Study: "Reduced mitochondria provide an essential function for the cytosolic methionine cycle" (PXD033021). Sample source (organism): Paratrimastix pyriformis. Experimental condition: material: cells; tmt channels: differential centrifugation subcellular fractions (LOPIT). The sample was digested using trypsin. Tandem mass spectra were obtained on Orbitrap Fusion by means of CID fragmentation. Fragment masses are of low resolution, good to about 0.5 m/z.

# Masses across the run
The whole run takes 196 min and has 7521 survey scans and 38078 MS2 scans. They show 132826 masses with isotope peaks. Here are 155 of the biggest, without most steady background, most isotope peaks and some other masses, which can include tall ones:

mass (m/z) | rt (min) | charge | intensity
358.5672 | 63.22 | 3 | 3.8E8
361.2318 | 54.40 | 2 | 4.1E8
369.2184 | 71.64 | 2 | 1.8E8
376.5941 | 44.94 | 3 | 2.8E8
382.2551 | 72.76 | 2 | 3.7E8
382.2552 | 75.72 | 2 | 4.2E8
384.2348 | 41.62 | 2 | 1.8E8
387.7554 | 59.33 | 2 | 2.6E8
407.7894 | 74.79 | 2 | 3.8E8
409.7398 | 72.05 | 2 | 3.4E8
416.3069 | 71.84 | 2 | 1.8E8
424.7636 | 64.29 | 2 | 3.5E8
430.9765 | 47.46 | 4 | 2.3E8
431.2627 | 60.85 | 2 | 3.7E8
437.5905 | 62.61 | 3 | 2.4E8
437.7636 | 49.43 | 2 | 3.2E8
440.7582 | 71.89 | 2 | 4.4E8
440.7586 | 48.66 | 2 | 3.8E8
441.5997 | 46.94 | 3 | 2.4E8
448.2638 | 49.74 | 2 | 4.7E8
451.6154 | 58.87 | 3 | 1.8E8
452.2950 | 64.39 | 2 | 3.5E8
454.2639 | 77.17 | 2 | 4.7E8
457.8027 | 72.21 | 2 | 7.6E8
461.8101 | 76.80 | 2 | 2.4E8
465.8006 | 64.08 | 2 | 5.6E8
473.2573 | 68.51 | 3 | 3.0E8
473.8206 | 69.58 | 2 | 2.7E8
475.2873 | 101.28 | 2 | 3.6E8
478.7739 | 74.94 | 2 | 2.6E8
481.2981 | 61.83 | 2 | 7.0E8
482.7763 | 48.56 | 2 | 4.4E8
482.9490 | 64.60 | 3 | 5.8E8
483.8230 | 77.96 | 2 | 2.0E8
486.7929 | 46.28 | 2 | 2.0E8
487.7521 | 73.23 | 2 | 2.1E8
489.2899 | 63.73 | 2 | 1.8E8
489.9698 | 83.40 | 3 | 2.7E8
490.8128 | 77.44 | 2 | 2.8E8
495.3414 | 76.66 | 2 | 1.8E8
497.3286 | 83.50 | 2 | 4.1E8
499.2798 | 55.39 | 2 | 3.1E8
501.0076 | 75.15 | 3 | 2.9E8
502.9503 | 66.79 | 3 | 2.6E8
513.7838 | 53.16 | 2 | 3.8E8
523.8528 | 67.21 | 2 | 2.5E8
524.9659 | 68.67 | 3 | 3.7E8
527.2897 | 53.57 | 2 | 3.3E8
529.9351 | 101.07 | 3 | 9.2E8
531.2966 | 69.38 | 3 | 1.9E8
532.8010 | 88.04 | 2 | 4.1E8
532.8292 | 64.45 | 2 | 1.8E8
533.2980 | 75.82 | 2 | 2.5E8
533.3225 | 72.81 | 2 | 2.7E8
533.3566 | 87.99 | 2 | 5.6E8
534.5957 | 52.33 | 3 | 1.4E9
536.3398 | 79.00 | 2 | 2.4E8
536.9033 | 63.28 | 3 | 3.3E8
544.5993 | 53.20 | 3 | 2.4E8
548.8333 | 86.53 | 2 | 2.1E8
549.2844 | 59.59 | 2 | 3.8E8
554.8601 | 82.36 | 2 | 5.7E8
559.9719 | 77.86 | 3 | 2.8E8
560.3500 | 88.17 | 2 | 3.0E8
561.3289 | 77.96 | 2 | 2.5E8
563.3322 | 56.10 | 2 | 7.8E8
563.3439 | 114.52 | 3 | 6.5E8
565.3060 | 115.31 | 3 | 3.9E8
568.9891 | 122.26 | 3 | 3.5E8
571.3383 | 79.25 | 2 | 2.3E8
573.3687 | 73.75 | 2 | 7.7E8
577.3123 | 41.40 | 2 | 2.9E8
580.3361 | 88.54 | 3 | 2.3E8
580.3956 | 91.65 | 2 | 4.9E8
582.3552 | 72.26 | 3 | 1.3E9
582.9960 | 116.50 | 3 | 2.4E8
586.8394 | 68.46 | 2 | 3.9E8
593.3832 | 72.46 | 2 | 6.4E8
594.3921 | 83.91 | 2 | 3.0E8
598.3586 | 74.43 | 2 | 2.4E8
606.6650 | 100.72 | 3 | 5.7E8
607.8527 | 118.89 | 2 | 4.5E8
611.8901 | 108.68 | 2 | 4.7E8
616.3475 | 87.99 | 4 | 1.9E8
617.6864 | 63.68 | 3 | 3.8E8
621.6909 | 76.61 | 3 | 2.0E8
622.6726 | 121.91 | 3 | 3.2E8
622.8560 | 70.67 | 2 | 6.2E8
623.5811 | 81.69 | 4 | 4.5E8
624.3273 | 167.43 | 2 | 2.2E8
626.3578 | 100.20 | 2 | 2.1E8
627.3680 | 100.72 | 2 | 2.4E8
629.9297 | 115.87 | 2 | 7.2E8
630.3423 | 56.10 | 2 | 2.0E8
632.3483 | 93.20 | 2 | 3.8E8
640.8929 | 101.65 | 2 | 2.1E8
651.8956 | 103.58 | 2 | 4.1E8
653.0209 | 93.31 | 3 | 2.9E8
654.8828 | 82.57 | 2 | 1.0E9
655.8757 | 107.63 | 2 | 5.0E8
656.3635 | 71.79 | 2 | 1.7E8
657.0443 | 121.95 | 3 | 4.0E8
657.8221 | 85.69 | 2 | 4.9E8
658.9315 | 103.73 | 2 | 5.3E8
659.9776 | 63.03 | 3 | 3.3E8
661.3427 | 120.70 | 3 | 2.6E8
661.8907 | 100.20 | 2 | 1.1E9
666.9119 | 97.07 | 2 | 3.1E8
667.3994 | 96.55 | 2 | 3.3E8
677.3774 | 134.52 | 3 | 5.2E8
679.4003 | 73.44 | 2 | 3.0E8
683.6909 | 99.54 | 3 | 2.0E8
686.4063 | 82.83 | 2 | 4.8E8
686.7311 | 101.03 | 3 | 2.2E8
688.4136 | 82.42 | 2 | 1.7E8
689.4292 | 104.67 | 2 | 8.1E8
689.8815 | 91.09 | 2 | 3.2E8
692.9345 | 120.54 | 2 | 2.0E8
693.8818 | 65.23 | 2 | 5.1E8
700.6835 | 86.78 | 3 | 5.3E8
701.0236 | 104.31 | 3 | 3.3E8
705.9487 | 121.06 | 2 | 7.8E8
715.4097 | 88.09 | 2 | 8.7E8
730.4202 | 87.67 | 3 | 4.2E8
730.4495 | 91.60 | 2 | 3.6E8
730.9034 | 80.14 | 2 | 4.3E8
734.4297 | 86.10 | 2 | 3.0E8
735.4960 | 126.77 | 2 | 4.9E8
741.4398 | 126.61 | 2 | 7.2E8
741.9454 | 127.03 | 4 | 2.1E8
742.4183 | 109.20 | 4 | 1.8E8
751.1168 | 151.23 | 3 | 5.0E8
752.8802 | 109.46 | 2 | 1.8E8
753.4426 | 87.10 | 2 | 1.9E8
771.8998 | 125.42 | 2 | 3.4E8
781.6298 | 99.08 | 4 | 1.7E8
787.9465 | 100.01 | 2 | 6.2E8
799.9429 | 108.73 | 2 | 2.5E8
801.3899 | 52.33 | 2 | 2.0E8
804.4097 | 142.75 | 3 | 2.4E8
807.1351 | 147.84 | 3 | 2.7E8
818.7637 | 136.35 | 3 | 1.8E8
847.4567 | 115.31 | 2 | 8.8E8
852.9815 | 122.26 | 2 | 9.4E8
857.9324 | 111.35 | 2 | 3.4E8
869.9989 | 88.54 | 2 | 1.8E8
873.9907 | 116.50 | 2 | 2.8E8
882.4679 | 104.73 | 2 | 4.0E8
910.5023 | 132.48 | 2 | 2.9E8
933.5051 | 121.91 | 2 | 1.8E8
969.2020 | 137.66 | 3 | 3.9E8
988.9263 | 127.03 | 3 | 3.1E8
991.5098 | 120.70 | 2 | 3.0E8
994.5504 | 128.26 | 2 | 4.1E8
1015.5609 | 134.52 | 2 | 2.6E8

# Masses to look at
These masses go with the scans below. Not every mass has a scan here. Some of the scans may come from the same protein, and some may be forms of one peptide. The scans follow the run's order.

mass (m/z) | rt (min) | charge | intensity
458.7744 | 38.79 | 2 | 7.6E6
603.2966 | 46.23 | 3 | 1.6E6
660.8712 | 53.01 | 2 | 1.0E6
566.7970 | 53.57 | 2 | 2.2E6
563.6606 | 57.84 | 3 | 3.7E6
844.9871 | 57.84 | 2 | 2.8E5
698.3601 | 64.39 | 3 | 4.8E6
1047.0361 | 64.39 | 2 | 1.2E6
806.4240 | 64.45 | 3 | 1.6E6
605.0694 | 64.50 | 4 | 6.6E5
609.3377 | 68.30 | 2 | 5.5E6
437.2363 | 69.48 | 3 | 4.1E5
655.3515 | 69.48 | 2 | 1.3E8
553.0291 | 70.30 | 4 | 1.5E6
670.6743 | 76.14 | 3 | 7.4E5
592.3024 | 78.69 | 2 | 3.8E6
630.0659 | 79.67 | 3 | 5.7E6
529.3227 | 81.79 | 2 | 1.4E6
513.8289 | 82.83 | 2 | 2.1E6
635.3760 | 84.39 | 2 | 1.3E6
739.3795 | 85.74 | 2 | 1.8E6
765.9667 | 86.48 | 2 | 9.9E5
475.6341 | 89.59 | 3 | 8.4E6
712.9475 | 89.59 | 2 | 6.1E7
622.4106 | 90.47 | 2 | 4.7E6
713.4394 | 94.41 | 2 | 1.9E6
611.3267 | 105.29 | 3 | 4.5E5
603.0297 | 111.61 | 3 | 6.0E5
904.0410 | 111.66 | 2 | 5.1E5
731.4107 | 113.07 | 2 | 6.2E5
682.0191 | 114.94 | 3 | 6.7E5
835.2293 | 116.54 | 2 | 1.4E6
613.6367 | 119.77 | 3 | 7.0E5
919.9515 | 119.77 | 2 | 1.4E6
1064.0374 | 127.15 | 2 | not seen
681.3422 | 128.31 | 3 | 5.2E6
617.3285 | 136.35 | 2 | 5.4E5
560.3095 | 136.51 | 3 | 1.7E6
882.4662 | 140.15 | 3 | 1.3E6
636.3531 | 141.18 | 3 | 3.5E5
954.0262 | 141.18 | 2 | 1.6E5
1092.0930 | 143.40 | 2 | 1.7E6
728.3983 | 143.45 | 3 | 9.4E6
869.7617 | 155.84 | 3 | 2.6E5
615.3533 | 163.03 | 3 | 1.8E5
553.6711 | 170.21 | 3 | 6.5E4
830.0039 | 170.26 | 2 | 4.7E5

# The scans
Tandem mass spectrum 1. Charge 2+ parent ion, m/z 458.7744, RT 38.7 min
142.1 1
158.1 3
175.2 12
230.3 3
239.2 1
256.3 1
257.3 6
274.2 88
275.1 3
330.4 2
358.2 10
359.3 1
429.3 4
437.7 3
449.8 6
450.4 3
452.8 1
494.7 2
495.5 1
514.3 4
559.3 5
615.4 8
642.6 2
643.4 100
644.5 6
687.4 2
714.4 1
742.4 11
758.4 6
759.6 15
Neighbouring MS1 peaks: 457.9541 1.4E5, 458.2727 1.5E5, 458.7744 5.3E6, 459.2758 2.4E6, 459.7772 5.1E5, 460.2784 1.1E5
Peptide: no reliable match

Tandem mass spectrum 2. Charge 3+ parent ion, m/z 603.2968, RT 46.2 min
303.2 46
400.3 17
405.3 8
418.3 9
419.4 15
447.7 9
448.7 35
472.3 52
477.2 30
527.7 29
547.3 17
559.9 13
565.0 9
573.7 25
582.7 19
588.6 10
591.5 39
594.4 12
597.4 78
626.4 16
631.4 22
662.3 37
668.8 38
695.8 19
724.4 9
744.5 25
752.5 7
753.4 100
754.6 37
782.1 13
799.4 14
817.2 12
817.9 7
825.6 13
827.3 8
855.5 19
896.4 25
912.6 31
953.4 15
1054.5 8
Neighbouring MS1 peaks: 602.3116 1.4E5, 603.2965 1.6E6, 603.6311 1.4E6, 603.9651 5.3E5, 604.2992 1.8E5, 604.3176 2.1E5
Peptide: (+229.16)-IEPGQTGPHDEDGAR (0.99)
Source protein: Piezo non-specific cation channel (PAPYR_6399, A0ABQ8UKK0)
What each peak is:
303.2: y3+
400.3: y7++ or y4-H2O+
418.3: y4+
448.7: y8++
472.3: b2+
477.2: y9++
527.7: y10++
547.3: y5+
565.0: b9-H2O++
573.7: b9++
582.7: y11-H2O++
591.5: y11++
597.4: p-H2O+++
626.4: b4+
631.4: b10++
662.3: y6+
668.8: y13++
695.8: b11++
724.4: y14-H2O++
744.5: b12-H2O++
753.4: b12++
782.1: b13++
799.4: y7+
817.9: b14++
855.5: b6+
896.4: y8+
912.6: b7+
953.4: y9+
1054.5: y10+

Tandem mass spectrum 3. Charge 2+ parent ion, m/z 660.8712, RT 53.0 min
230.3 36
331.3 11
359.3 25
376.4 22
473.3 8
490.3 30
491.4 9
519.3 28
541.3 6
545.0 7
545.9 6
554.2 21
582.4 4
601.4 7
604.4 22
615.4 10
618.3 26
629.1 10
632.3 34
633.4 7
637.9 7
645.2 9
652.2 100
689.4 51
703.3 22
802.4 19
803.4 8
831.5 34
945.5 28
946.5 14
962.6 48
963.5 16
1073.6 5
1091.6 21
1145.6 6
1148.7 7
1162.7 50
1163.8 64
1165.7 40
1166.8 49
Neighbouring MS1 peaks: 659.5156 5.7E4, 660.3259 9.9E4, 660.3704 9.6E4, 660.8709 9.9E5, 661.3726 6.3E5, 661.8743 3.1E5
Peptide: (+229.16)-EC(+57.02)IAQNK(+229.16) (0.99)
Source protein: V-type proton ATPase subunit (PAPYR_3653, A0ABQ8UM46)
What each peak is:
331.3: a1+
359.3: b1+
376.4: y1+
473.3: y2-NH3+
490.3: y2+
519.3: b2+
601.4: y3-NH3+
604.4: a3+
618.3: y3+
632.3: b3+
633.4: b3+ iso1
652.2: p-H2O++
689.4: y4+
703.3: b4+
802.4: y5+
831.5: b5+
945.5: b6+
946.5: b6+ iso1
962.6: y6+
963.5: y6+ iso1

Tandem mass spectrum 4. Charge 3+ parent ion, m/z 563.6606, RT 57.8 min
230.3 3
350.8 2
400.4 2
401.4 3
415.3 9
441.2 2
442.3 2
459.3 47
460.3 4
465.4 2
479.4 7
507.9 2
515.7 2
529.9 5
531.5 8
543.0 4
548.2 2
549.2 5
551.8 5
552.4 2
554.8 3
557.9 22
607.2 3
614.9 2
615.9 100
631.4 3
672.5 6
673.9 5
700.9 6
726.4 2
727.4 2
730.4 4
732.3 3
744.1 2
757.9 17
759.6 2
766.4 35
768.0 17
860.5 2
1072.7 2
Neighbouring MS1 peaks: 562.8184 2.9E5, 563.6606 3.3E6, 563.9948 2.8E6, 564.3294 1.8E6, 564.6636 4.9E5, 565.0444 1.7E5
Peptide: (+229.16)-LK(+229.16)EQTGDLGNR (0.99)
Source protein: Uncharacterized protein (PAPYR_7714, A0ABQ8UJC3)
What each peak is:
230.3: y4++
415.3: b3++
442.3: y4-NH3+
459.3: y4+
460.3: y4+ iso1
479.4: b4++
529.9: b5++
557.9: p-H2O+++
615.9: b7++
631.4: y6+
673.9: y10++
700.9: b9++
732.3: y7+
757.9: b10++
860.5: y8+

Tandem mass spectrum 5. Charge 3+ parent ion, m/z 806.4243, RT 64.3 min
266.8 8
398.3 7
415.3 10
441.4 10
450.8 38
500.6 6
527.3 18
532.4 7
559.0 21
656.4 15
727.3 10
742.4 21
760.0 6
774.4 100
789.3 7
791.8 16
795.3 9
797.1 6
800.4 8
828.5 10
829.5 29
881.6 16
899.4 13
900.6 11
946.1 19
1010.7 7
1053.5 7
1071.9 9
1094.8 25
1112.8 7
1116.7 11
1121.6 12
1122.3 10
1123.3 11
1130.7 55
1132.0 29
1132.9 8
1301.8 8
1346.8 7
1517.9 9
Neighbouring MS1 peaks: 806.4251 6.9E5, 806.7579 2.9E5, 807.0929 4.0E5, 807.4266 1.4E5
Peptide: (+229.16)-PAEEATATATESEAPAEK(+229.16)R (0.99)
Source protein: Response regulator (PAPYR_5557, A0ABQ8UH70)
What each peak is:
266.8: y2++
398.3: b2+
450.8: y6++
527.3: b3+
532.4: y2+
656.4: b4+
727.3: b5+
760.0: y12++
795.3: b14++ or y13++
828.5: b6+
829.5: y5+
881.6: y15++
899.4: b7+
900.6: y6+
946.1: y16++
1010.7: y17++
1053.5: b9-H2O+
1116.7: y8+
1122.3: b18++
1301.8: b11+
1346.8: y10+

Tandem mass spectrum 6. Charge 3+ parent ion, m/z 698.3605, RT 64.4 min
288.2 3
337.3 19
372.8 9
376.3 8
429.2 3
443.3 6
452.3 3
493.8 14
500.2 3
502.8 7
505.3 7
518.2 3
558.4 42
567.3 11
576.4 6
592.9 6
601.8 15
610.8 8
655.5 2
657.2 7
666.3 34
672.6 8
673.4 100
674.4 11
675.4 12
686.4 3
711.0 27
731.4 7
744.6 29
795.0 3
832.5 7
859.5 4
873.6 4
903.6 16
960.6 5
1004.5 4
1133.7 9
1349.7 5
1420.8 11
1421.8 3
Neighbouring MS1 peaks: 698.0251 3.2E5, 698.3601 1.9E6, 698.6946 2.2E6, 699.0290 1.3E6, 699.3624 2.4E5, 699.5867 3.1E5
Peptide: (+229.16)-EEATATATESEAPAEK(+229.16) (0.99)
Source protein: Response regulator (PAPYR_5557, A0ABQ8UH70)
What each peak is:
337.3: y4++
372.8: y5++
376.3: y1+
452.3: b7++
493.8: b8-H2O++
502.8: b8++
505.3: y2+
558.4: b9-H2O++ or y3-H2O+
567.3: b9++
576.4: y3+
601.8: b10-H2O++
610.8: b10++
655.5: y4-H2O+
666.3: b11-H2O++
673.4: y4+
674.4: y4+ iso1
675.4: b11++
711.0: b12++
731.4: b5+
744.6: y5+
832.5: b6+
873.6: y6+
903.6: b7+
960.6: y7+
1004.5: b8+
1133.7: b9+
1349.7: b11+
1420.8: b12+
1421.8: b12+ iso1

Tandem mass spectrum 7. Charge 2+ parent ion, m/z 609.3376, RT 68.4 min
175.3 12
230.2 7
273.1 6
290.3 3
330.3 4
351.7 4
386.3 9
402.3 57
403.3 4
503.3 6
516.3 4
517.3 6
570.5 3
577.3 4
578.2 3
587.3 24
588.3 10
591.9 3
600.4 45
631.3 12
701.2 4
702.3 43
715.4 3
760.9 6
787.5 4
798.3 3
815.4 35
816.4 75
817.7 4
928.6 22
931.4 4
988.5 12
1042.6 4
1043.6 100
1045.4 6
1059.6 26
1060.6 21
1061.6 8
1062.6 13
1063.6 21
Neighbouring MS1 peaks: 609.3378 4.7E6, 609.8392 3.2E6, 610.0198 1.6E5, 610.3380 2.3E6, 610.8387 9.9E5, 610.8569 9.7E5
Peptide: (+229.16)-GDTQALLDR (0.99)
Source protein: V-type proton ATPase subunit (PAPYR_3653, A0ABQ8UM46)
What each peak is:
175.3: y1+
273.1: y2-NH3+
290.3: y2+
386.3: y3-NH3+
402.3: b2+
503.3: b3+
516.3: y4+
587.3: y5+
588.3: y5+ iso1
600.4: p-H2O++
631.3: b4+
702.3: b5+
715.4: y6+
787.5: a6+
815.4: b6+
816.4: y7+
928.6: b7+
931.4: y8+
1043.6: b8+

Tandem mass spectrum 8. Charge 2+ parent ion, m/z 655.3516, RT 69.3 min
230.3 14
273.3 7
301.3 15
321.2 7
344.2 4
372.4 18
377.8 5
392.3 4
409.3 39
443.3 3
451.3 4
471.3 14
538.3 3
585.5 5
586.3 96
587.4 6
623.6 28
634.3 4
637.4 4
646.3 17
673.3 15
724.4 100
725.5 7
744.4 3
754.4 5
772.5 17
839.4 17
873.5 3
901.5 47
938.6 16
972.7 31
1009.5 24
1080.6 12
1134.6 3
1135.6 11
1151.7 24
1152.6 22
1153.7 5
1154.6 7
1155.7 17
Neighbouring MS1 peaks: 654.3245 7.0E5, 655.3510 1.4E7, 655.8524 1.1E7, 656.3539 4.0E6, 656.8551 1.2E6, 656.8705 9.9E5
Peptide: (+229.16)-AAVDSVEAYR (0.99)
Source protein: V-type proton ATPase subunit (PAPYR_3653, A0ABQ8UM46)
What each peak is:
273.3: a1+
301.3: b1+
321.2: y2-NH3+
344.2: a2+
372.4: b2+
392.3: y3-NH3+
409.3: y3+
443.3: a3+
471.3: b3+
538.3: y4+
586.3: b4+
587.4: b4+ iso1
637.4: y5+
646.3: p-H2O++
673.3: b5+
724.4: y6+
725.5: y6+ iso1
754.4: b6-H2O+
772.5: b6+
839.4: y7+
873.5: a7+
901.5: b7+
938.6: y8+
972.7: b8+
1009.5: y9+
1135.6: b9+

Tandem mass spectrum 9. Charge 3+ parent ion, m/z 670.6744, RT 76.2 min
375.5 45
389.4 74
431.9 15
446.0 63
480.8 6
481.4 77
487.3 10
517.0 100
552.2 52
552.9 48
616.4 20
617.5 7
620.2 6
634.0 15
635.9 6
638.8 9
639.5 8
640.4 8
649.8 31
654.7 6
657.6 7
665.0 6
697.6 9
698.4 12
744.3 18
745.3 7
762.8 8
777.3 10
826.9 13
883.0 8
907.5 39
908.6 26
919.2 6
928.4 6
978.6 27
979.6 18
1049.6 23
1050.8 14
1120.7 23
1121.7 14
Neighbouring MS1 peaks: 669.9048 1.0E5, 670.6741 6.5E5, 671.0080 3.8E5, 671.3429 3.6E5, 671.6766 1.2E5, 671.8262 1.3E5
Peptide: (+229.16)-YC(+57.02)SHLAAAYQEQLAR (0.99)
Source protein: Myb-like domain-containing protein (PAPYR_10177, A0ABQ8U6M1)
What each peak is:
389.4: b4++
446.0: b5++
481.4: b6++
487.3: y4+
517.0: b7++
552.2: b8++
616.4: y5+
634.0: b9++
640.4: b3+
665.0: p-H2O+++
744.3: y6+
745.3: y6+ iso1
762.8: b11++
777.3: b4+
826.9: b12++
883.0: b13++
907.5: y7+
908.6: y7+ iso1
978.6: y8+
979.6: y8+ iso1
1049.6: y9+
1050.8: y9+ iso1
1120.7: y10+
1121.7: y10+ iso1

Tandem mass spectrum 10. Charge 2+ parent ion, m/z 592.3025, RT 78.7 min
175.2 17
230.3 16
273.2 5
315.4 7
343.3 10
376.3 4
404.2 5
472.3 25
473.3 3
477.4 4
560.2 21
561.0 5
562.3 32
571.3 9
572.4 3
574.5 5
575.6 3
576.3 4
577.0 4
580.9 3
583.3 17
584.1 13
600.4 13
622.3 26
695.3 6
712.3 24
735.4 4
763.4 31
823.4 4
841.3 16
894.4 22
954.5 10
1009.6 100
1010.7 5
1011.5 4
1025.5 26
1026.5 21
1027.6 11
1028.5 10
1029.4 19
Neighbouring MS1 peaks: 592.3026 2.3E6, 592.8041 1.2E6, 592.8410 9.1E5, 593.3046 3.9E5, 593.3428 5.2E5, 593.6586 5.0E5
Peptide: (+229.16)-LEQYMDR (0.99)
Source protein: Uncharacterized protein (PAPYR_7714, A0ABQ8UJC3)
What each peak is:
175.2: y1+
273.2: y2-NH3+
315.4: a1+
343.3: b1+
404.2: y3-NH3+
472.3: b2+
473.3: b2+ iso1
600.4: b3+
695.3: y5-NH3+
712.3: y5+
735.4: a4+
763.4: b4+
823.4: y6-H2O+
841.3: y6+
894.4: b5+
1009.6: b6+
1010.7: b6+ iso1

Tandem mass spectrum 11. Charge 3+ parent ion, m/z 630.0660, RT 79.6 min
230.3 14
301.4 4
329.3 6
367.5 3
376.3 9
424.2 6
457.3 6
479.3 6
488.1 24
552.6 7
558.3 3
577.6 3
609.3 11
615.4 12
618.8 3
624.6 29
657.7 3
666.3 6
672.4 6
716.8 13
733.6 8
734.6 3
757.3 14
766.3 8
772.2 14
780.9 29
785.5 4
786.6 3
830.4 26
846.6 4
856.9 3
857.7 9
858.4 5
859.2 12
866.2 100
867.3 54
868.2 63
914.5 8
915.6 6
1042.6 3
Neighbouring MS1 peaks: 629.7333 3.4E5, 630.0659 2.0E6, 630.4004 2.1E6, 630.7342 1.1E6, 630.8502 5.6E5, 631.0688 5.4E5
Peptide: (+229.16)-VQTNLEQIK(+229.16)K(+229.16) (0.99)
Source protein: Response regulator (PAPYR_5557, A0ABQ8UH70)
What each peak is:
329.3: b1+
367.5: y2++
376.3: y1+
457.3: b2+
488.1: y4++
552.6: y5++
558.3: b3+
609.3: y6++
672.4: b4+
716.8: y8++
733.6: y2+
734.6: y2+ iso1
757.3: b9++
780.9: y9++
785.5: b5+
846.6: y3+
914.5: b6+
1042.6: b7+

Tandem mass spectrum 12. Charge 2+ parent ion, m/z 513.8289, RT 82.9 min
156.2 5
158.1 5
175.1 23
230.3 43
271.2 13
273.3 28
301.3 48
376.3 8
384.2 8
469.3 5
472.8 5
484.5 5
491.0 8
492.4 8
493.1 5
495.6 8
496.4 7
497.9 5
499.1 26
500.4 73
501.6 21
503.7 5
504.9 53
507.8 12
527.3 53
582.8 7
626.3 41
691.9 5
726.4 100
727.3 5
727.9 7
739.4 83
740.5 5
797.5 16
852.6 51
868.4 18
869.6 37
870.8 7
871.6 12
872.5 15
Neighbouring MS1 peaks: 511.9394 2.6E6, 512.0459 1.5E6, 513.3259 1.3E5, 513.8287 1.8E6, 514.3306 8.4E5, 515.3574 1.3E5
Peptide: (+229.16)-APEVLLR (0.50); alternatively (+229.16)-APEVLIR (0.50)
I/L variants: identical fragment masses.
Source protein: Serine/threonine-protein kinase MAK (PAPYR_6432, A0ABQ8UGL0)
What each peak is (best match):
158.1: y1-NH3+
175.1: y1+
271.2: y2-NH3+
273.3: a1+
301.3: b1+
384.2: y3-NH3+
500.4: y4+
504.9: p-H2O++
527.3: b3+
626.3: b4+
726.4: y6+
727.3: y6+ iso1
739.4: b5+
740.5: b5+ iso1
852.6: b6+

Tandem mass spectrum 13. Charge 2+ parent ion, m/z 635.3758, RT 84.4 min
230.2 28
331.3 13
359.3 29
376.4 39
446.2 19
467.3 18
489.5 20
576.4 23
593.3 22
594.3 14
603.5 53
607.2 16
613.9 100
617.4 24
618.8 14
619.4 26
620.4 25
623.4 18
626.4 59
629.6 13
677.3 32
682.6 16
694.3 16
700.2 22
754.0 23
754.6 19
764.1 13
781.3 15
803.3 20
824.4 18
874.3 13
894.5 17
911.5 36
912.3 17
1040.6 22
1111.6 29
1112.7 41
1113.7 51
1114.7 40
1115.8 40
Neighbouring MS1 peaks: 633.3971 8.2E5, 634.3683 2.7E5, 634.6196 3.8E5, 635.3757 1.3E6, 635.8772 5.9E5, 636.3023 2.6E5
Peptide: (+229.16)-ESFTSLK(+229.16) (0.99)
Source protein: Uncharacterized protein (PAPYR_4611, A0ABQ8ULK0)
What each peak is:
331.3: a1+
359.3: b1+
376.4: y1+
446.2: b2+
489.5: y2+
576.4: y3+
593.3: b3+
626.4: p-H2O++
677.3: y4+
694.3: b4+
781.3: b5+
824.4: y5+
894.5: b6+
911.5: y6+
912.3: y6+ iso1

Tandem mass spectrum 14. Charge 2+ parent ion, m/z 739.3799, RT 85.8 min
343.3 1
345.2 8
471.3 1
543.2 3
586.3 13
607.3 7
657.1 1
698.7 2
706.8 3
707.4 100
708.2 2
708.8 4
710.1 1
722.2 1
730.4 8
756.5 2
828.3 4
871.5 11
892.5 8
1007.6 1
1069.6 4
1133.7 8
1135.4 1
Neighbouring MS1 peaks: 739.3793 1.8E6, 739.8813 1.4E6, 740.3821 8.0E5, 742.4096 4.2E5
Peptide: (+229.16)-LQDAVDM(+15.99)DGLR (0.99)
Source protein: V-type proton ATPase subunit (PAPYR_3653, A0ABQ8UM46)
What each peak is:
343.3: b1+
345.2: y3+
471.3: b2+
586.3: b3+
607.3: y5+
730.4: p-H2O++
756.5: b5+
871.5: b6+
892.5: y8+
1133.7: b8+

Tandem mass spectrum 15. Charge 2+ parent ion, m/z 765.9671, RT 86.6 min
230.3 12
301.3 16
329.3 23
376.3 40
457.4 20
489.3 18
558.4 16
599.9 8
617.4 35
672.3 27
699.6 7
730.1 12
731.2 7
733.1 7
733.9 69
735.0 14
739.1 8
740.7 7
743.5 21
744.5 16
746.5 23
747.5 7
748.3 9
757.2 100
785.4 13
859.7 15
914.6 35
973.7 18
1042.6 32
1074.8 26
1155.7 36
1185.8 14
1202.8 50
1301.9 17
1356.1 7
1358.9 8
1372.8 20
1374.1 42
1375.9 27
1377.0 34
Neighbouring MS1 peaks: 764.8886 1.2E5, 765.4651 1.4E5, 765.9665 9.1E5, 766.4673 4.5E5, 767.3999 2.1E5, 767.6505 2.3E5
Relative to scan 11, this peptide measures about 357.26 Da lighter. The peaks in common include that scan's b1+, b2+, b3+, b4+, b5+, b6+, b7+ and y1+. Shifted by that mass: scan 11's y3+ to 489.3 (y2+ here).
Peptide: (+229.16)-VQTNLEQIK(+229.16) (0.99)
Source protein: Response regulator (PAPYR_5557, A0ABQ8UH70)
What each peak is:
301.3: a1+
329.3: b1+
376.3: y1+
457.4: b2+
489.3: y2+
558.4: b3+
617.4: y3+
672.3: b4+
746.5: y4+
747.5: y4+ iso1
757.2: p-H2O++
785.4: b5+
859.7: y5+
914.6: b6+
973.7: y6+
1042.6: b7+
1074.8: y7+
1155.7: b8+
1185.8: y8-NH3+
1202.8: y8+

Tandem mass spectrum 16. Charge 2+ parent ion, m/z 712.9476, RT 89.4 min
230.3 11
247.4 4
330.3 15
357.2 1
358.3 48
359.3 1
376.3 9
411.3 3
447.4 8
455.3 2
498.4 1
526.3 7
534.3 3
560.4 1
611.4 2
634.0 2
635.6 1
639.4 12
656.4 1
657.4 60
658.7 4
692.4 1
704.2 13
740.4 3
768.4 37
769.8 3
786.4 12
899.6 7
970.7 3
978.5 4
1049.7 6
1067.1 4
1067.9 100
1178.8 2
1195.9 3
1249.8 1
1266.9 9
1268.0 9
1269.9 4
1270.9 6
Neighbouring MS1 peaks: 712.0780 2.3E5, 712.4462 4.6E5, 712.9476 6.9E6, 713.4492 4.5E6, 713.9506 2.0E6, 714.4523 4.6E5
Peptide: (+229.16)-QPALEPLAK(+229.16) (0.99)
Source protein: V-type proton ATPase subunit (PAPYR_3653, A0ABQ8UM46)
What each peak is:
330.3: a1+
358.3: b1+
376.3: y1+
447.4: y2+
455.3: b2+
526.3: b3+
534.3: y8++
560.4: y3+
611.4: a4+
639.4: b4+
657.4: y4+
704.2: p-H2O++
740.4: a5+
768.4: b5+
786.4: y5+
899.6: y6+
970.7: y7+
978.5: b7+
1067.9: y8+

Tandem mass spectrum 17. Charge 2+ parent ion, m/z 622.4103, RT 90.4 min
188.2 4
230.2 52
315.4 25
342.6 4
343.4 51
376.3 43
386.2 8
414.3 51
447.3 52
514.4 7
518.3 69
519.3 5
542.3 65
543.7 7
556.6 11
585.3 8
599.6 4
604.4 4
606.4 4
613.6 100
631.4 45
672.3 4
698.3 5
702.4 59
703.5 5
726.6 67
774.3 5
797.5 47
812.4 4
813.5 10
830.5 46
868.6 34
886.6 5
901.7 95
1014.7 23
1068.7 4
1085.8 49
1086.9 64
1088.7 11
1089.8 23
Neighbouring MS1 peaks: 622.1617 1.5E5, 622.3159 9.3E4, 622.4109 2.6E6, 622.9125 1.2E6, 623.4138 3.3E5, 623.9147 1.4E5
Peptide: (+229.16)-LAQALAAK(+229.16) (0.99)
Source protein: Uncharacterized protein (PAPYR_4181, A0ABQ8UR10)
What each peak is:
315.4: a1+
343.4: b1+
376.3: y1+
386.2: a2+
414.3: b2+
447.3: y2+
514.4: a3+
518.3: y3+
519.3: y3+ iso1
542.3: b3+
585.3: a4+
613.6: p-H2O++
631.4: y4+
702.4: y5+
703.5: y5+ iso1
726.6: b5+
797.5: b6+
813.5: y6-NH3+
830.5: y6+
868.6: b7+
901.7: y7+

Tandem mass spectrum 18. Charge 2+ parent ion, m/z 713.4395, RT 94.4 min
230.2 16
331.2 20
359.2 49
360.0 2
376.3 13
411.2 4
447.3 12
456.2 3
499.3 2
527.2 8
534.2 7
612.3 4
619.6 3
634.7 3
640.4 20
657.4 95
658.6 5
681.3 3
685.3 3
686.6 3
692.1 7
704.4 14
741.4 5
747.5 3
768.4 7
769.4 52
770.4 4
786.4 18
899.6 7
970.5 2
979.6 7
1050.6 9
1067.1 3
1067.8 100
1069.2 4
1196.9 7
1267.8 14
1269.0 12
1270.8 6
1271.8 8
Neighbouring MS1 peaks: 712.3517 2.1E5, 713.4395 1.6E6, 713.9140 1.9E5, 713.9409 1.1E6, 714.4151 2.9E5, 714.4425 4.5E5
Relative to scan 16, the neutral mass is about 0.98 Da heavier. Recurring here: that scan's y1+, y2+, y4+, y5+, y6+, y7+, y8+ and y8++.
Peptide: (+229.16)-Q(+0.98)PALEPLAK(+229.16) (0.99)
Source protein: V-type proton ATPase subunit (PAPYR_3653, A0ABQ8UM46)
What each peak is:
331.2: a1+
359.2: b1+
376.3: y1+
447.3: y2+
456.2: b2+
499.3: a3+
527.2: b3+
534.2: y8++
612.3: a4+
640.4: b4+
657.4: y4+
658.6: y4+ iso1
704.4: p-H2O++
741.4: a5+
768.4: y5-H2O+
769.4: b5+
770.4: b5+ iso1
786.4: y5+
899.6: y6+
970.5: y7+
979.6: b7+
1050.6: b8+
1067.8: y8+

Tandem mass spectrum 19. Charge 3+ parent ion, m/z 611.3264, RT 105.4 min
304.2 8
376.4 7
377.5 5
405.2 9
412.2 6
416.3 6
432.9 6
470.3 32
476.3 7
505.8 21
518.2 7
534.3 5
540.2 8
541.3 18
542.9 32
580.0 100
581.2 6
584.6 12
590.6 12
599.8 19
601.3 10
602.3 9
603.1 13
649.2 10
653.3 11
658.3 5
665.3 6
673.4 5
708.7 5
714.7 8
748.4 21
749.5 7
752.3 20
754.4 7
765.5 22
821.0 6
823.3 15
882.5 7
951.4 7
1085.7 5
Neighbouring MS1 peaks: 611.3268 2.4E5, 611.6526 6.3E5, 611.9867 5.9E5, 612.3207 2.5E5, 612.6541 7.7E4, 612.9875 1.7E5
Peptide: (+229.16)-AGAATFPEGQAWLQR (0.90)
Source protein: Uncharacterized protein (PAPYR_6965, A0ABQ8UGI2)
What each peak is:
416.3: y3+
542.9: y9++
580.0: b10++
601.3: b5+
673.4: y5+
748.4: b6+
749.5: b6+ iso1
765.5: b13++

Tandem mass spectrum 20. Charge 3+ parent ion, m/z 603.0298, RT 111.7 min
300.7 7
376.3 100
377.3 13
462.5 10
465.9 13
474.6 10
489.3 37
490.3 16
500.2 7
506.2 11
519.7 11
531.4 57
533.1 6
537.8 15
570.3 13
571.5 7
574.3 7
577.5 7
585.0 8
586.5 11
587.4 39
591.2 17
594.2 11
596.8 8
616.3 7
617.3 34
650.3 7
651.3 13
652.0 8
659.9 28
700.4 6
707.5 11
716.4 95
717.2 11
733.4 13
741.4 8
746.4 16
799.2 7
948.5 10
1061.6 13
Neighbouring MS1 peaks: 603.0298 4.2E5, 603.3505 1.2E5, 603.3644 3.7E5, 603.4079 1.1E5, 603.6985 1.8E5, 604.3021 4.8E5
Against scan 15, this peptide measures about 276.15 Da heavier. Recurring here: that scan's y1+, y2+, y3+ and y4+. Moved by the same mass: scan 15's b2+ to 733.4 (b4+ here), b4+ to 948.5 (b6+ here), b5+ to 1061.6 (b7+ here).
Peptide: (+229.16)-LYVQTNLEQIK(+229.16) (0.99)
Source protein: Response regulator (PAPYR_5557, A0ABQ8UH70)
What each peak is:
376.3: y1+
377.3: y1+ iso1
465.9: b6-H2O++
474.6: b6++
489.3: y2+
490.3: y2+ iso1
506.2: b2+
531.4: b7++
537.8: y7++
577.5: a3+
617.3: y3+
651.3: y9++ or b9-H2O++
659.9: b9++
707.5: b10-H2O++
716.4: b10++
733.4: b4+
746.4: y4+
948.5: b6+
1061.6: b7+

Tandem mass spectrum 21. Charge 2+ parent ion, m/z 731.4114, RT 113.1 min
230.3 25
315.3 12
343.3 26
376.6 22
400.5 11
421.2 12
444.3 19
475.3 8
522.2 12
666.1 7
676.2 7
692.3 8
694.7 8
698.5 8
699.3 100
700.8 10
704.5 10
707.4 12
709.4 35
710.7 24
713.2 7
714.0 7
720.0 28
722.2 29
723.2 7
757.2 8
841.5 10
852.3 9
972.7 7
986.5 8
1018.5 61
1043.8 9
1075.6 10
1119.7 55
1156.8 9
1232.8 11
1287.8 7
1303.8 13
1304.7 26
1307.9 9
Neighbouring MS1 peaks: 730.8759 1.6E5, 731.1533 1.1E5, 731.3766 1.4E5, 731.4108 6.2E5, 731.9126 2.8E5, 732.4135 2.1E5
Peptide: (+229.16)-ITPTQAMALMR (0.95)
Source protein: Kinesin-like protein (PAPYR_8647, A0ABQ8UA72)
What each peak is:
315.3: a1+
343.3: b1+
444.3: b2+
692.3: y6+
722.2: p-H2O++
841.5: b6+
972.7: b7+
1018.5: y9+
1119.7: y10+
1156.8: b9+
1287.8: b10+

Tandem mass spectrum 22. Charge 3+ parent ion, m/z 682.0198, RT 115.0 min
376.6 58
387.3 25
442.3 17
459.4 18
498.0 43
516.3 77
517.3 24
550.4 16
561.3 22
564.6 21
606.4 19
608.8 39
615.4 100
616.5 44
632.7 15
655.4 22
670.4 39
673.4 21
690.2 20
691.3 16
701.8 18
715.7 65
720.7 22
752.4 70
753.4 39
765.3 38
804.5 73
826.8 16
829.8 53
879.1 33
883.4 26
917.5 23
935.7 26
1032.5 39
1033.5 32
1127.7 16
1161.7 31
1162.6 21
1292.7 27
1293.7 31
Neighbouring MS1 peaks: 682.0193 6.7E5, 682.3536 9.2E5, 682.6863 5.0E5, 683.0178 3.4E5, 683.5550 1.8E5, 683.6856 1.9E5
Peptide: (+229.16)-LSMENLDEMHVEVIR (0.99)
Source protein: V-type proton ATPase subunit (PAPYR_3653, A0ABQ8UM46)
What each peak is:
376.6: y9+++ or y6++
387.3: y3+
442.3: y7++
459.4: b6++
516.3: y4+
517.3: y4+ iso1
561.3: b3+
564.6: y9++
615.4: y5+
616.5: y5+ iso1
673.4: b4-NH3+
690.2: b4+
715.7: b10++
752.4: y6+
753.4: y6+ iso1
765.3: b11++
804.5: b5+
829.8: b12++
879.1: b13++
883.4: y7+
917.5: b6+
935.7: b14++
1032.5: b7+
1033.5: b7+ iso1
1127.7: y9+
1161.7: b8+
1162.6: b8+ iso1
1292.7: b9+

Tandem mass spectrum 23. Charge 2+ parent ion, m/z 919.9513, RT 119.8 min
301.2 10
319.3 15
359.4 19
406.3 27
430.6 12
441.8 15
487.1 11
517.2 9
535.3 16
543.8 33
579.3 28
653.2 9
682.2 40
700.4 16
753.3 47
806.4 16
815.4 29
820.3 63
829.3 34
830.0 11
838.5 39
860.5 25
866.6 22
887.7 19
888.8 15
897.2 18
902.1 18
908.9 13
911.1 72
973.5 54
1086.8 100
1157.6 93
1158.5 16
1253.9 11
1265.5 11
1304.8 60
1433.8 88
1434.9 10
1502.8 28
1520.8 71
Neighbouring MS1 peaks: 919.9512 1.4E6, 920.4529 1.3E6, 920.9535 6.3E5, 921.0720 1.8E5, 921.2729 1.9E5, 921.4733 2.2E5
Peptide: (+229.16)-EVQNC(+57.02)LLAFESHY (0.99)
Source protein: V-type proton ATPase subunit (PAPYR_3653, A0ABQ8UM46)
What each peak is:
301.2: y2-H2O+
319.3: y2+
359.4: b1+
406.3: y3+
430.6: a2+
517.2: y4-H2O+
535.3: y4+
682.2: y5+
700.4: b4+
753.3: y6+
860.5: b5+
866.6: y7+
911.1: p-H2O++
973.5: b6+
1086.8: b7+
1157.6: b8+
1158.5: b8+ iso1
1304.8: b9+
1433.8: b10+
1434.9: b10+ iso1
1502.8: b11-H2O+
1520.8: b11+

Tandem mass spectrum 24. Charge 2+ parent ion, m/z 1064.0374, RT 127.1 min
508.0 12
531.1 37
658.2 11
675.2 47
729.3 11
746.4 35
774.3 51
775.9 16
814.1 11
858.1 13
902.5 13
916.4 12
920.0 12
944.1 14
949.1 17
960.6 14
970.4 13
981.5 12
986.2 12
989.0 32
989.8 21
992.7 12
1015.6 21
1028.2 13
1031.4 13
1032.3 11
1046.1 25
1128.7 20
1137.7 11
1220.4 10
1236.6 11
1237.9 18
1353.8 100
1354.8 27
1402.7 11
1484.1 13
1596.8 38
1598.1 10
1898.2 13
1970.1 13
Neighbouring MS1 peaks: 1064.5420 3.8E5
Peptide: (+229.16)-WDGSVPGYLAGSAEYAVR (0.60)
Source protein: a variant or close relative of Peptidyl-Asp metallopeptidase (PAPYR_9198, A0ABQ8U8Y1), if the peptide is right
What each peak is:
508.0: y4+
531.1: b2+
675.2: b4+
746.4: a5+
774.3: b5+
1353.8: y13+
1354.8: y13+ iso1
1596.8: y16+

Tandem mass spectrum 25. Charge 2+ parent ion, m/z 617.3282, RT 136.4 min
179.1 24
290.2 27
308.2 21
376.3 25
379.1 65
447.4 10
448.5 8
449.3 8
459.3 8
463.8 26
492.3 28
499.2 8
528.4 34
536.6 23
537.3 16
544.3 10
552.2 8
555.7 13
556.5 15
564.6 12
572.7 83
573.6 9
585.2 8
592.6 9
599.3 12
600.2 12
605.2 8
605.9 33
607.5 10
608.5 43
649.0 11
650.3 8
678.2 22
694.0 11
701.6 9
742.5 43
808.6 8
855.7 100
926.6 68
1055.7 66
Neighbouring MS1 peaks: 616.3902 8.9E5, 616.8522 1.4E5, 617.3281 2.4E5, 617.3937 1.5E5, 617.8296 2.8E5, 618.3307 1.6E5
Peptide: (+229.16)-NIVWIAEC(+57.02) (0.99)
Source protein: V-type proton ATPase subunit (PAPYR_3653, A0ABQ8UM46)
What each peak is:
179.1: y1+
290.2: y2-H2O+
308.2: y2+
379.1: y3+
492.3: y4+
528.4: a3+
556.5: b3+
608.5: p-H2O++
678.2: y5+
742.5: b4+
855.7: b5+
926.6: b6+
1055.7: b7+

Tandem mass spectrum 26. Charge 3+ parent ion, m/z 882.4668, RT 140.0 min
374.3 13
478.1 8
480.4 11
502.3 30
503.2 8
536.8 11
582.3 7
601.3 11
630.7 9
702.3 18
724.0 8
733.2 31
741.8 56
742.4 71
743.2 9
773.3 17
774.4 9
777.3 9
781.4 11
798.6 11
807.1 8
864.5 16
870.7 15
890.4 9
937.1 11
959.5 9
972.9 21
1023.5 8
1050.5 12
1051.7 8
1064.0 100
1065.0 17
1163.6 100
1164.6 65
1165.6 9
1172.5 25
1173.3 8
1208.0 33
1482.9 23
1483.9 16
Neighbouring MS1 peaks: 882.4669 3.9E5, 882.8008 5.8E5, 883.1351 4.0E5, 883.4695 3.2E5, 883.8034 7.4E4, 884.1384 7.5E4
Peptide: (+229.16)-TFPDSIC(+57.02)LPPATTELATVQAAGR (0.90)
Source protein: Uncharacterized protein (PAPYR_3806, A0ABQ8URV3)
What each peak is:
374.3: y4+
478.1: b2+
502.3: y5+
503.2: y5+ iso1
582.3: b8++
601.3: y6+
702.3: y7+
742.4: y15++
777.3: b5+
798.6: y16++
807.1: b13-H2O++
890.4: b6+
937.1: b15++
972.9: b16++
1023.5: b17++
1050.5: b7+
1051.7: b7+ iso1
1163.6: b8+
1164.6: b8+ iso1
1172.5: b20++
1208.0: b21++
1482.9: y15+
1483.9: y15+ iso1

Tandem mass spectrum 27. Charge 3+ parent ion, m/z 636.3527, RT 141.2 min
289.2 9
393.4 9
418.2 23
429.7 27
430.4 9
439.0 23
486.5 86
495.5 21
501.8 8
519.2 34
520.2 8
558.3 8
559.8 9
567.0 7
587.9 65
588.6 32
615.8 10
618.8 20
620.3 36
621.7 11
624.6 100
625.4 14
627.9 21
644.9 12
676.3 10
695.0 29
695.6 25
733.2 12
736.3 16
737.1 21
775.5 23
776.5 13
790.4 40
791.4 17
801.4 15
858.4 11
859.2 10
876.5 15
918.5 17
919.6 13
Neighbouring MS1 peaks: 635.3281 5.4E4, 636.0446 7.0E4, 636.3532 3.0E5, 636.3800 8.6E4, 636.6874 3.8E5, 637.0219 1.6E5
Peptide: (+229.16)-DAFLVTLQGLTTENR (0.99)
Source protein: GTP cyclohydrolase (PAPYR_2625, A0ABQ8UTU7)
What each peak is:
289.2: y2+
418.2: y3+
486.5: b7-H2O++
495.5: b7++
519.2: y4+
520.2: y4+ iso1
559.8: b8++
567.0: y10++
587.9: b9++
620.3: y5+
676.3: b4+
695.0: b11++
775.5: b5+
776.5: b5+ iso1
790.4: y7+
791.4: y7+ iso1
876.5: b6+
918.5: y8+
919.6: y8+ iso1

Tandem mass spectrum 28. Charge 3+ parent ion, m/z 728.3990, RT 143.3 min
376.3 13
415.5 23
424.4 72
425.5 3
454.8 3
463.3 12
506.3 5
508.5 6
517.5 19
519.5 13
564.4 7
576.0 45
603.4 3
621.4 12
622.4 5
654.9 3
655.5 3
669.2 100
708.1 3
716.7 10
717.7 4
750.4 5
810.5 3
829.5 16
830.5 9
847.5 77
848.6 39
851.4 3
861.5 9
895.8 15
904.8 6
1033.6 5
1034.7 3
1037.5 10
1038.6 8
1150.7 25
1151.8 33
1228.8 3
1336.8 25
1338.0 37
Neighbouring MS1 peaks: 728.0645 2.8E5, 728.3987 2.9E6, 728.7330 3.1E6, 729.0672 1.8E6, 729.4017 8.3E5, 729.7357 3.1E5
Peptide: (+229.16)-IYPTFGELWPEGTSK(+229.16) (0.99)
Source protein: V-type proton ATPase subunit (PAPYR_3653, A0ABQ8UM46)
What each peak is:
376.3: y1+
424.4: y6++
454.8: b6++
463.3: y2+
506.3: b2+
508.5: y7-H2O++
517.5: y7++
519.5: b7++
564.4: y3+
576.0: b8++
621.4: y4+
622.4: y4+ iso1
669.2: b9++
750.4: y5+
810.5: b12++
829.5: y6-H2O+
847.5: y6+
848.6: y6+ iso1
851.4: b5+
1033.6: y7+
1034.7: y7+ iso1
1037.5: b7+
1150.7: b8+
1336.8: b9+

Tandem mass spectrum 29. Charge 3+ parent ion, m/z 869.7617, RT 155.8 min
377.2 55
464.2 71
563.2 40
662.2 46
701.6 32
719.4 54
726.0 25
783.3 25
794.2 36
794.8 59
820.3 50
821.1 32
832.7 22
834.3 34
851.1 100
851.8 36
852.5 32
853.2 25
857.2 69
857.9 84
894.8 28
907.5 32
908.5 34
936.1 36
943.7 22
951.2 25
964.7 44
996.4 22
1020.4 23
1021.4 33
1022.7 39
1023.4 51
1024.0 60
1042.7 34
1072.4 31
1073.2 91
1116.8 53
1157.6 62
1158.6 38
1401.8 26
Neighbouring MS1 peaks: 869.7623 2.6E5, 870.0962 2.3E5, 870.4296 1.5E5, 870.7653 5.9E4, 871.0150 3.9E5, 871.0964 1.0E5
Peptide: (+229.16)-WGN(+0.98)GPSNVDPFWLSTGVVSSDR (0.65); alternatively (+229.16)-WGNGPSN(+0.98)VDPFWLSTGVVSSDR (0.25)
Positional isomers that this scan does not fully resolve.
Source protein: EGF-like domain-containing protein (PAPYR_3541, A0ABQ8ULU9)
What each peak is (best match):
377.2: y3+
464.2: y4+
563.2: y5+
662.2: y6+
701.6: b11++
719.4: y7+
726.0: y13++
783.3: y14++
794.8: b12++
820.3: y8+
821.1: y8+ iso1
832.7: y15++
851.1: b13++
894.8: b14++
907.5: y9+
936.1: b15-H2O++
943.7: b7+
964.7: b16-H2O++
1020.4: y10+
1023.4: b17++
1042.7: b8+
1072.4: b18++
1157.6: b9+
1158.6: b9+ iso1
1401.8: b11+

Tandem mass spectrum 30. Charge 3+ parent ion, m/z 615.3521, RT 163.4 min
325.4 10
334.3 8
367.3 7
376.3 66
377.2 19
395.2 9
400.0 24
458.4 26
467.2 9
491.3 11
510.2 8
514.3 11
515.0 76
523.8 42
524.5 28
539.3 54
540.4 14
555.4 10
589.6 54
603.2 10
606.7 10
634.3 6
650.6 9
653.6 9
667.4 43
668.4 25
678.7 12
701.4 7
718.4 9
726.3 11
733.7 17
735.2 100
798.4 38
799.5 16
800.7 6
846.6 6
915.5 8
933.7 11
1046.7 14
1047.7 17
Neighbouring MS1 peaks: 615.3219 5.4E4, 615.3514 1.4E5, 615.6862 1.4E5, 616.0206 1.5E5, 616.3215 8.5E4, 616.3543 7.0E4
Peptide: (+229.16)-LDFIQSIMQYK(+229.16) (0.99)
Source protein: Spindle assembly abnormal protein 6 (PAPYR_1052, A0ABQ8UTF6)
What each peak is:
334.3: y3++
376.3: y1+
377.2: y1+ iso1
400.0: y4++
458.4: b2+
467.2: b6++
515.0: b7-H2O++
523.8: b7++
539.3: y2+
540.4: y2+ iso1
589.6: b8++
653.6: b9++
667.4: y3+
718.4: b4+
735.2: b10++
798.4: y4+
799.5: y4+ iso1
846.6: b5+
915.5: b6-H2O+
933.7: b6+
1046.7: b7+

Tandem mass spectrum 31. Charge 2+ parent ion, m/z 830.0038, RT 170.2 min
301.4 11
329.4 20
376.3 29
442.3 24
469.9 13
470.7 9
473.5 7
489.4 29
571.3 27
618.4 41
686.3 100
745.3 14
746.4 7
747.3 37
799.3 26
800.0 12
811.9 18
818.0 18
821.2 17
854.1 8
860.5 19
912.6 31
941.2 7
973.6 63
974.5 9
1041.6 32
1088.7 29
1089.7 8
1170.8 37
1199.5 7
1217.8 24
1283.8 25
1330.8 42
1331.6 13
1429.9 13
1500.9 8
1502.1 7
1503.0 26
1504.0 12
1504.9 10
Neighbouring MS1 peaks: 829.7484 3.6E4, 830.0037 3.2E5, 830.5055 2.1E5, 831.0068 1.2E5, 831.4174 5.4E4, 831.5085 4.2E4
Peptide: (+229.16)-VLEDLLEELK(+229.16) (0.99)
Source protein: Uncharacterized protein (PAPYR_6627, A0ABQ8UEV8)
What each peak is:
301.4: a1+
329.4: b1+
376.3: y1+
442.3: b2+
489.4: y2+
571.3: b3+
618.4: y3+
686.3: b4+
747.3: y4+
799.3: b5+
821.2: p-H2O++
860.5: y5+
912.6: b6+
973.6: y6+
974.5: y6+ iso1
1041.6: b7+
1088.7: y7+
1089.7: y7+ iso1
1170.8: b8+
1199.5: y8-H2O+
1217.8: y8+
1283.8: b9+
1330.8: y9+

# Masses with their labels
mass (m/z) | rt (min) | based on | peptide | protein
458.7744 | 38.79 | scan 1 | unlabelled | -
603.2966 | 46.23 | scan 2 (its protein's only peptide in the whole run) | (+229.16)-IEPGQTGPHDEDGAR | Piezo non-specific cation channel (A0ABQ8UKK0) (rests on one peptide)
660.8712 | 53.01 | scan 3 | (+229.16)-EC(+57.02)IAQNK(+229.16) | V-type proton ATPase subunit (A0ABQ8UM46)
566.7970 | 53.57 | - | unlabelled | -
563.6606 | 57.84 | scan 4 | (+229.16)-LK(+229.16)EQTGDLGNR | Uncharacterized protein (A0ABQ8UJC3)
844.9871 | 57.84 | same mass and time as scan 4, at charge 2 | (+229.16)-LK(+229.16)EQTGDLGNR | Uncharacterized protein (A0ABQ8UJC3)
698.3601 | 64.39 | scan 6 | (+229.16)-EEATATATESEAPAEK(+229.16) | Response regulator (A0ABQ8UH70)
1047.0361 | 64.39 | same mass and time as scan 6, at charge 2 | (+229.16)-EEATATATESEAPAEK(+229.16) | Response regulator (A0ABQ8UH70)
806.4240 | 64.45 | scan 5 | (+229.16)-PAEEATATATESEAPAEK(+229.16)R | Response regulator (A0ABQ8UH70)
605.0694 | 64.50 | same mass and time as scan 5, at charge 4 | (+229.16)-PAEEATATATESEAPAEK(+229.16)R | Response regulator (A0ABQ8UH70)
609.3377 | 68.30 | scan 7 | (+229.16)-GDTQALLDR | V-type proton ATPase subunit (A0ABQ8UM46)
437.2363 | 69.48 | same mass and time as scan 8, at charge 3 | (+229.16)-AAVDSVEAYR | V-type proton ATPase subunit (A0ABQ8UM46)
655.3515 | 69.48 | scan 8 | (+229.16)-AAVDSVEAYR | V-type proton ATPase subunit (A0ABQ8UM46)
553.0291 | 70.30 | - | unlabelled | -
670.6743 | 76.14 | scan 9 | (+229.16)-YC(+57.02)SHLAAAYQEQLAR | Myb-like domain-containing protein (A0ABQ8U6M1)
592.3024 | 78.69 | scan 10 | (+229.16)-LEQYMDR | Uncharacterized protein (A0ABQ8UJC3)
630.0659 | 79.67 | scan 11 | (+229.16)-VQTNLEQIK(+229.16)K(+229.16) | Response regulator (A0ABQ8UH70)
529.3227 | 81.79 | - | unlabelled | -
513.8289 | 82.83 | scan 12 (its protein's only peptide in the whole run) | (+229.16)-APEVLLR (I or L uncertain) | Serine/threonine-protein kinase MAK (A0ABQ8UGL0) (rests on one peptide)
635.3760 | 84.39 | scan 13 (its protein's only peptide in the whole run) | (+229.16)-ESFTSLK(+229.16) | Uncharacterized protein (A0ABQ8ULK0) (rests on one peptide)
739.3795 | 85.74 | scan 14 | (+229.16)-LQDAVDM(+15.99)DGLR | V-type proton ATPase subunit (A0ABQ8UM46)
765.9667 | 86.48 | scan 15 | (+229.16)-VQTNLEQIK(+229.16) | Response regulator (A0ABQ8UH70)
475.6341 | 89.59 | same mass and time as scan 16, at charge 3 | (+229.16)-QPALEPLAK(+229.16) | V-type proton ATPase subunit (A0ABQ8UM46)
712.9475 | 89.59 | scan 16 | (+229.16)-QPALEPLAK(+229.16) | V-type proton ATPase subunit (A0ABQ8UM46)
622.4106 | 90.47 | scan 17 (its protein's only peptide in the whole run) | (+229.16)-LAQALAAK(+229.16) | Uncharacterized protein (A0ABQ8UR10) (rests on one peptide)
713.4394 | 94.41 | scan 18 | (+229.16)-Q(+0.98)PALEPLAK(+229.16) | V-type proton ATPase subunit (A0ABQ8UM46)
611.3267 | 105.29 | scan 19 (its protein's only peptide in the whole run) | (+229.16)-AGAATFPEGQAWLQR | Uncharacterized protein (A0ABQ8UGI2) (rests on one peptide)
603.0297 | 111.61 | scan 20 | (+229.16)-LYVQTNLEQIK(+229.16) | Response regulator (A0ABQ8UH70)
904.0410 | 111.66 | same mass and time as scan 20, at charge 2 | (+229.16)-LYVQTNLEQIK(+229.16) | Response regulator (A0ABQ8UH70)
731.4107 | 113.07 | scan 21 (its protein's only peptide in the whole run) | (+229.16)-ITPTQAMALMR | Kinesin-like protein (A0ABQ8UA72) (rests on one peptide)
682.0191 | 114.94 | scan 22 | (+229.16)-LSMENLDEMHVEVIR | V-type proton ATPase subunit (A0ABQ8UM46)
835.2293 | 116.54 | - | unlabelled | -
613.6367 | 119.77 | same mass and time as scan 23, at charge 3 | (+229.16)-EVQNC(+57.02)LLAFESHY | V-type proton ATPase subunit (A0ABQ8UM46)
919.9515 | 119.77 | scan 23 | (+229.16)-EVQNC(+57.02)LLAFESHY | V-type proton ATPase subunit (A0ABQ8UM46)
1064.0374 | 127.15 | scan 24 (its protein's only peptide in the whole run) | (+229.16)-WDGSVPGYLAGSAEYAVR (uncertain) | a variant or close relative of Peptidyl-Asp metallopeptidase (A0ABQ8U8Y1), if the peptide is right (rests on one peptide)
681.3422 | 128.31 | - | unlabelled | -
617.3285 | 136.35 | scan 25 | (+229.16)-NIVWIAEC(+57.02) | V-type proton ATPase subunit (A0ABQ8UM46)
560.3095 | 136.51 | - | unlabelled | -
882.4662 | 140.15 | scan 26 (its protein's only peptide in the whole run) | (+229.16)-TFPDSIC(+57.02)LPPATTELATVQAAGR | Uncharacterized protein (A0ABQ8URV3) (rests on one peptide)
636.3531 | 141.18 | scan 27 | (+229.16)-DAFLVTLQGLTTENR | GTP cyclohydrolase (A0ABQ8UTU7)
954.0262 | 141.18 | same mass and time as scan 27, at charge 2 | (+229.16)-DAFLVTLQGLTTENR | GTP cyclohydrolase (A0ABQ8UTU7)
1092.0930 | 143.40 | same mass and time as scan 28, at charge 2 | (+229.16)-IYPTFGELWPEGTSK(+229.16) | V-type proton ATPase subunit (A0ABQ8UM46)
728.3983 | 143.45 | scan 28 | (+229.16)-IYPTFGELWPEGTSK(+229.16) | V-type proton ATPase subunit (A0ABQ8UM46)
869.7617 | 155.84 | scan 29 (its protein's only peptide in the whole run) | (+229.16)-WGN(+0.98)GPSNVDPFWLSTGVVSSDR (site uncertain) | EGF-like domain-containing protein (A0ABQ8ULU9) (rests on one peptide)
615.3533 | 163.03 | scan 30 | (+229.16)-LDFIQSIMQYK(+229.16) | Spindle assembly abnormal protein 6 (A0ABQ8UTF6)
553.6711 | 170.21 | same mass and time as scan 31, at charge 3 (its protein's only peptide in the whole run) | (+229.16)-VLEDLLEELK(+229.16) | Uncharacterized protein (A0ABQ8UEV8) (rests on one peptide)
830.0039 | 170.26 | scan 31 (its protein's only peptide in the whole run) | (+229.16)-VLEDLLEELK(+229.16) | Uncharacterized protein (A0ABQ8UEV8) (rests on one peptide)

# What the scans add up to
- Scans 3, 7, 8, 14, 16, 18, 22, 23, 25 and 28: 9 peptides of V-type proton ATPase subunit (PAPYR_3653, A0ABQ8UM46). These scans cover residues 82-90, 122-130, 170-184, 282-317, 339-351 and 369-381 of its 392 residues.
- Scans 4 and 10: 2 peptides of Uncharacterized protein (PAPYR_7714, A0ABQ8UJC3). These scans cover residues 44-54 and 97-103 of its 216 residues.
- Scans 5, 6, 11, 15 and 20: 5 peptides of Response regulator (PAPYR_5557, A0ABQ8UH70). These scans cover residues 2670-2688 and 2715-2726 of its 2758 residues.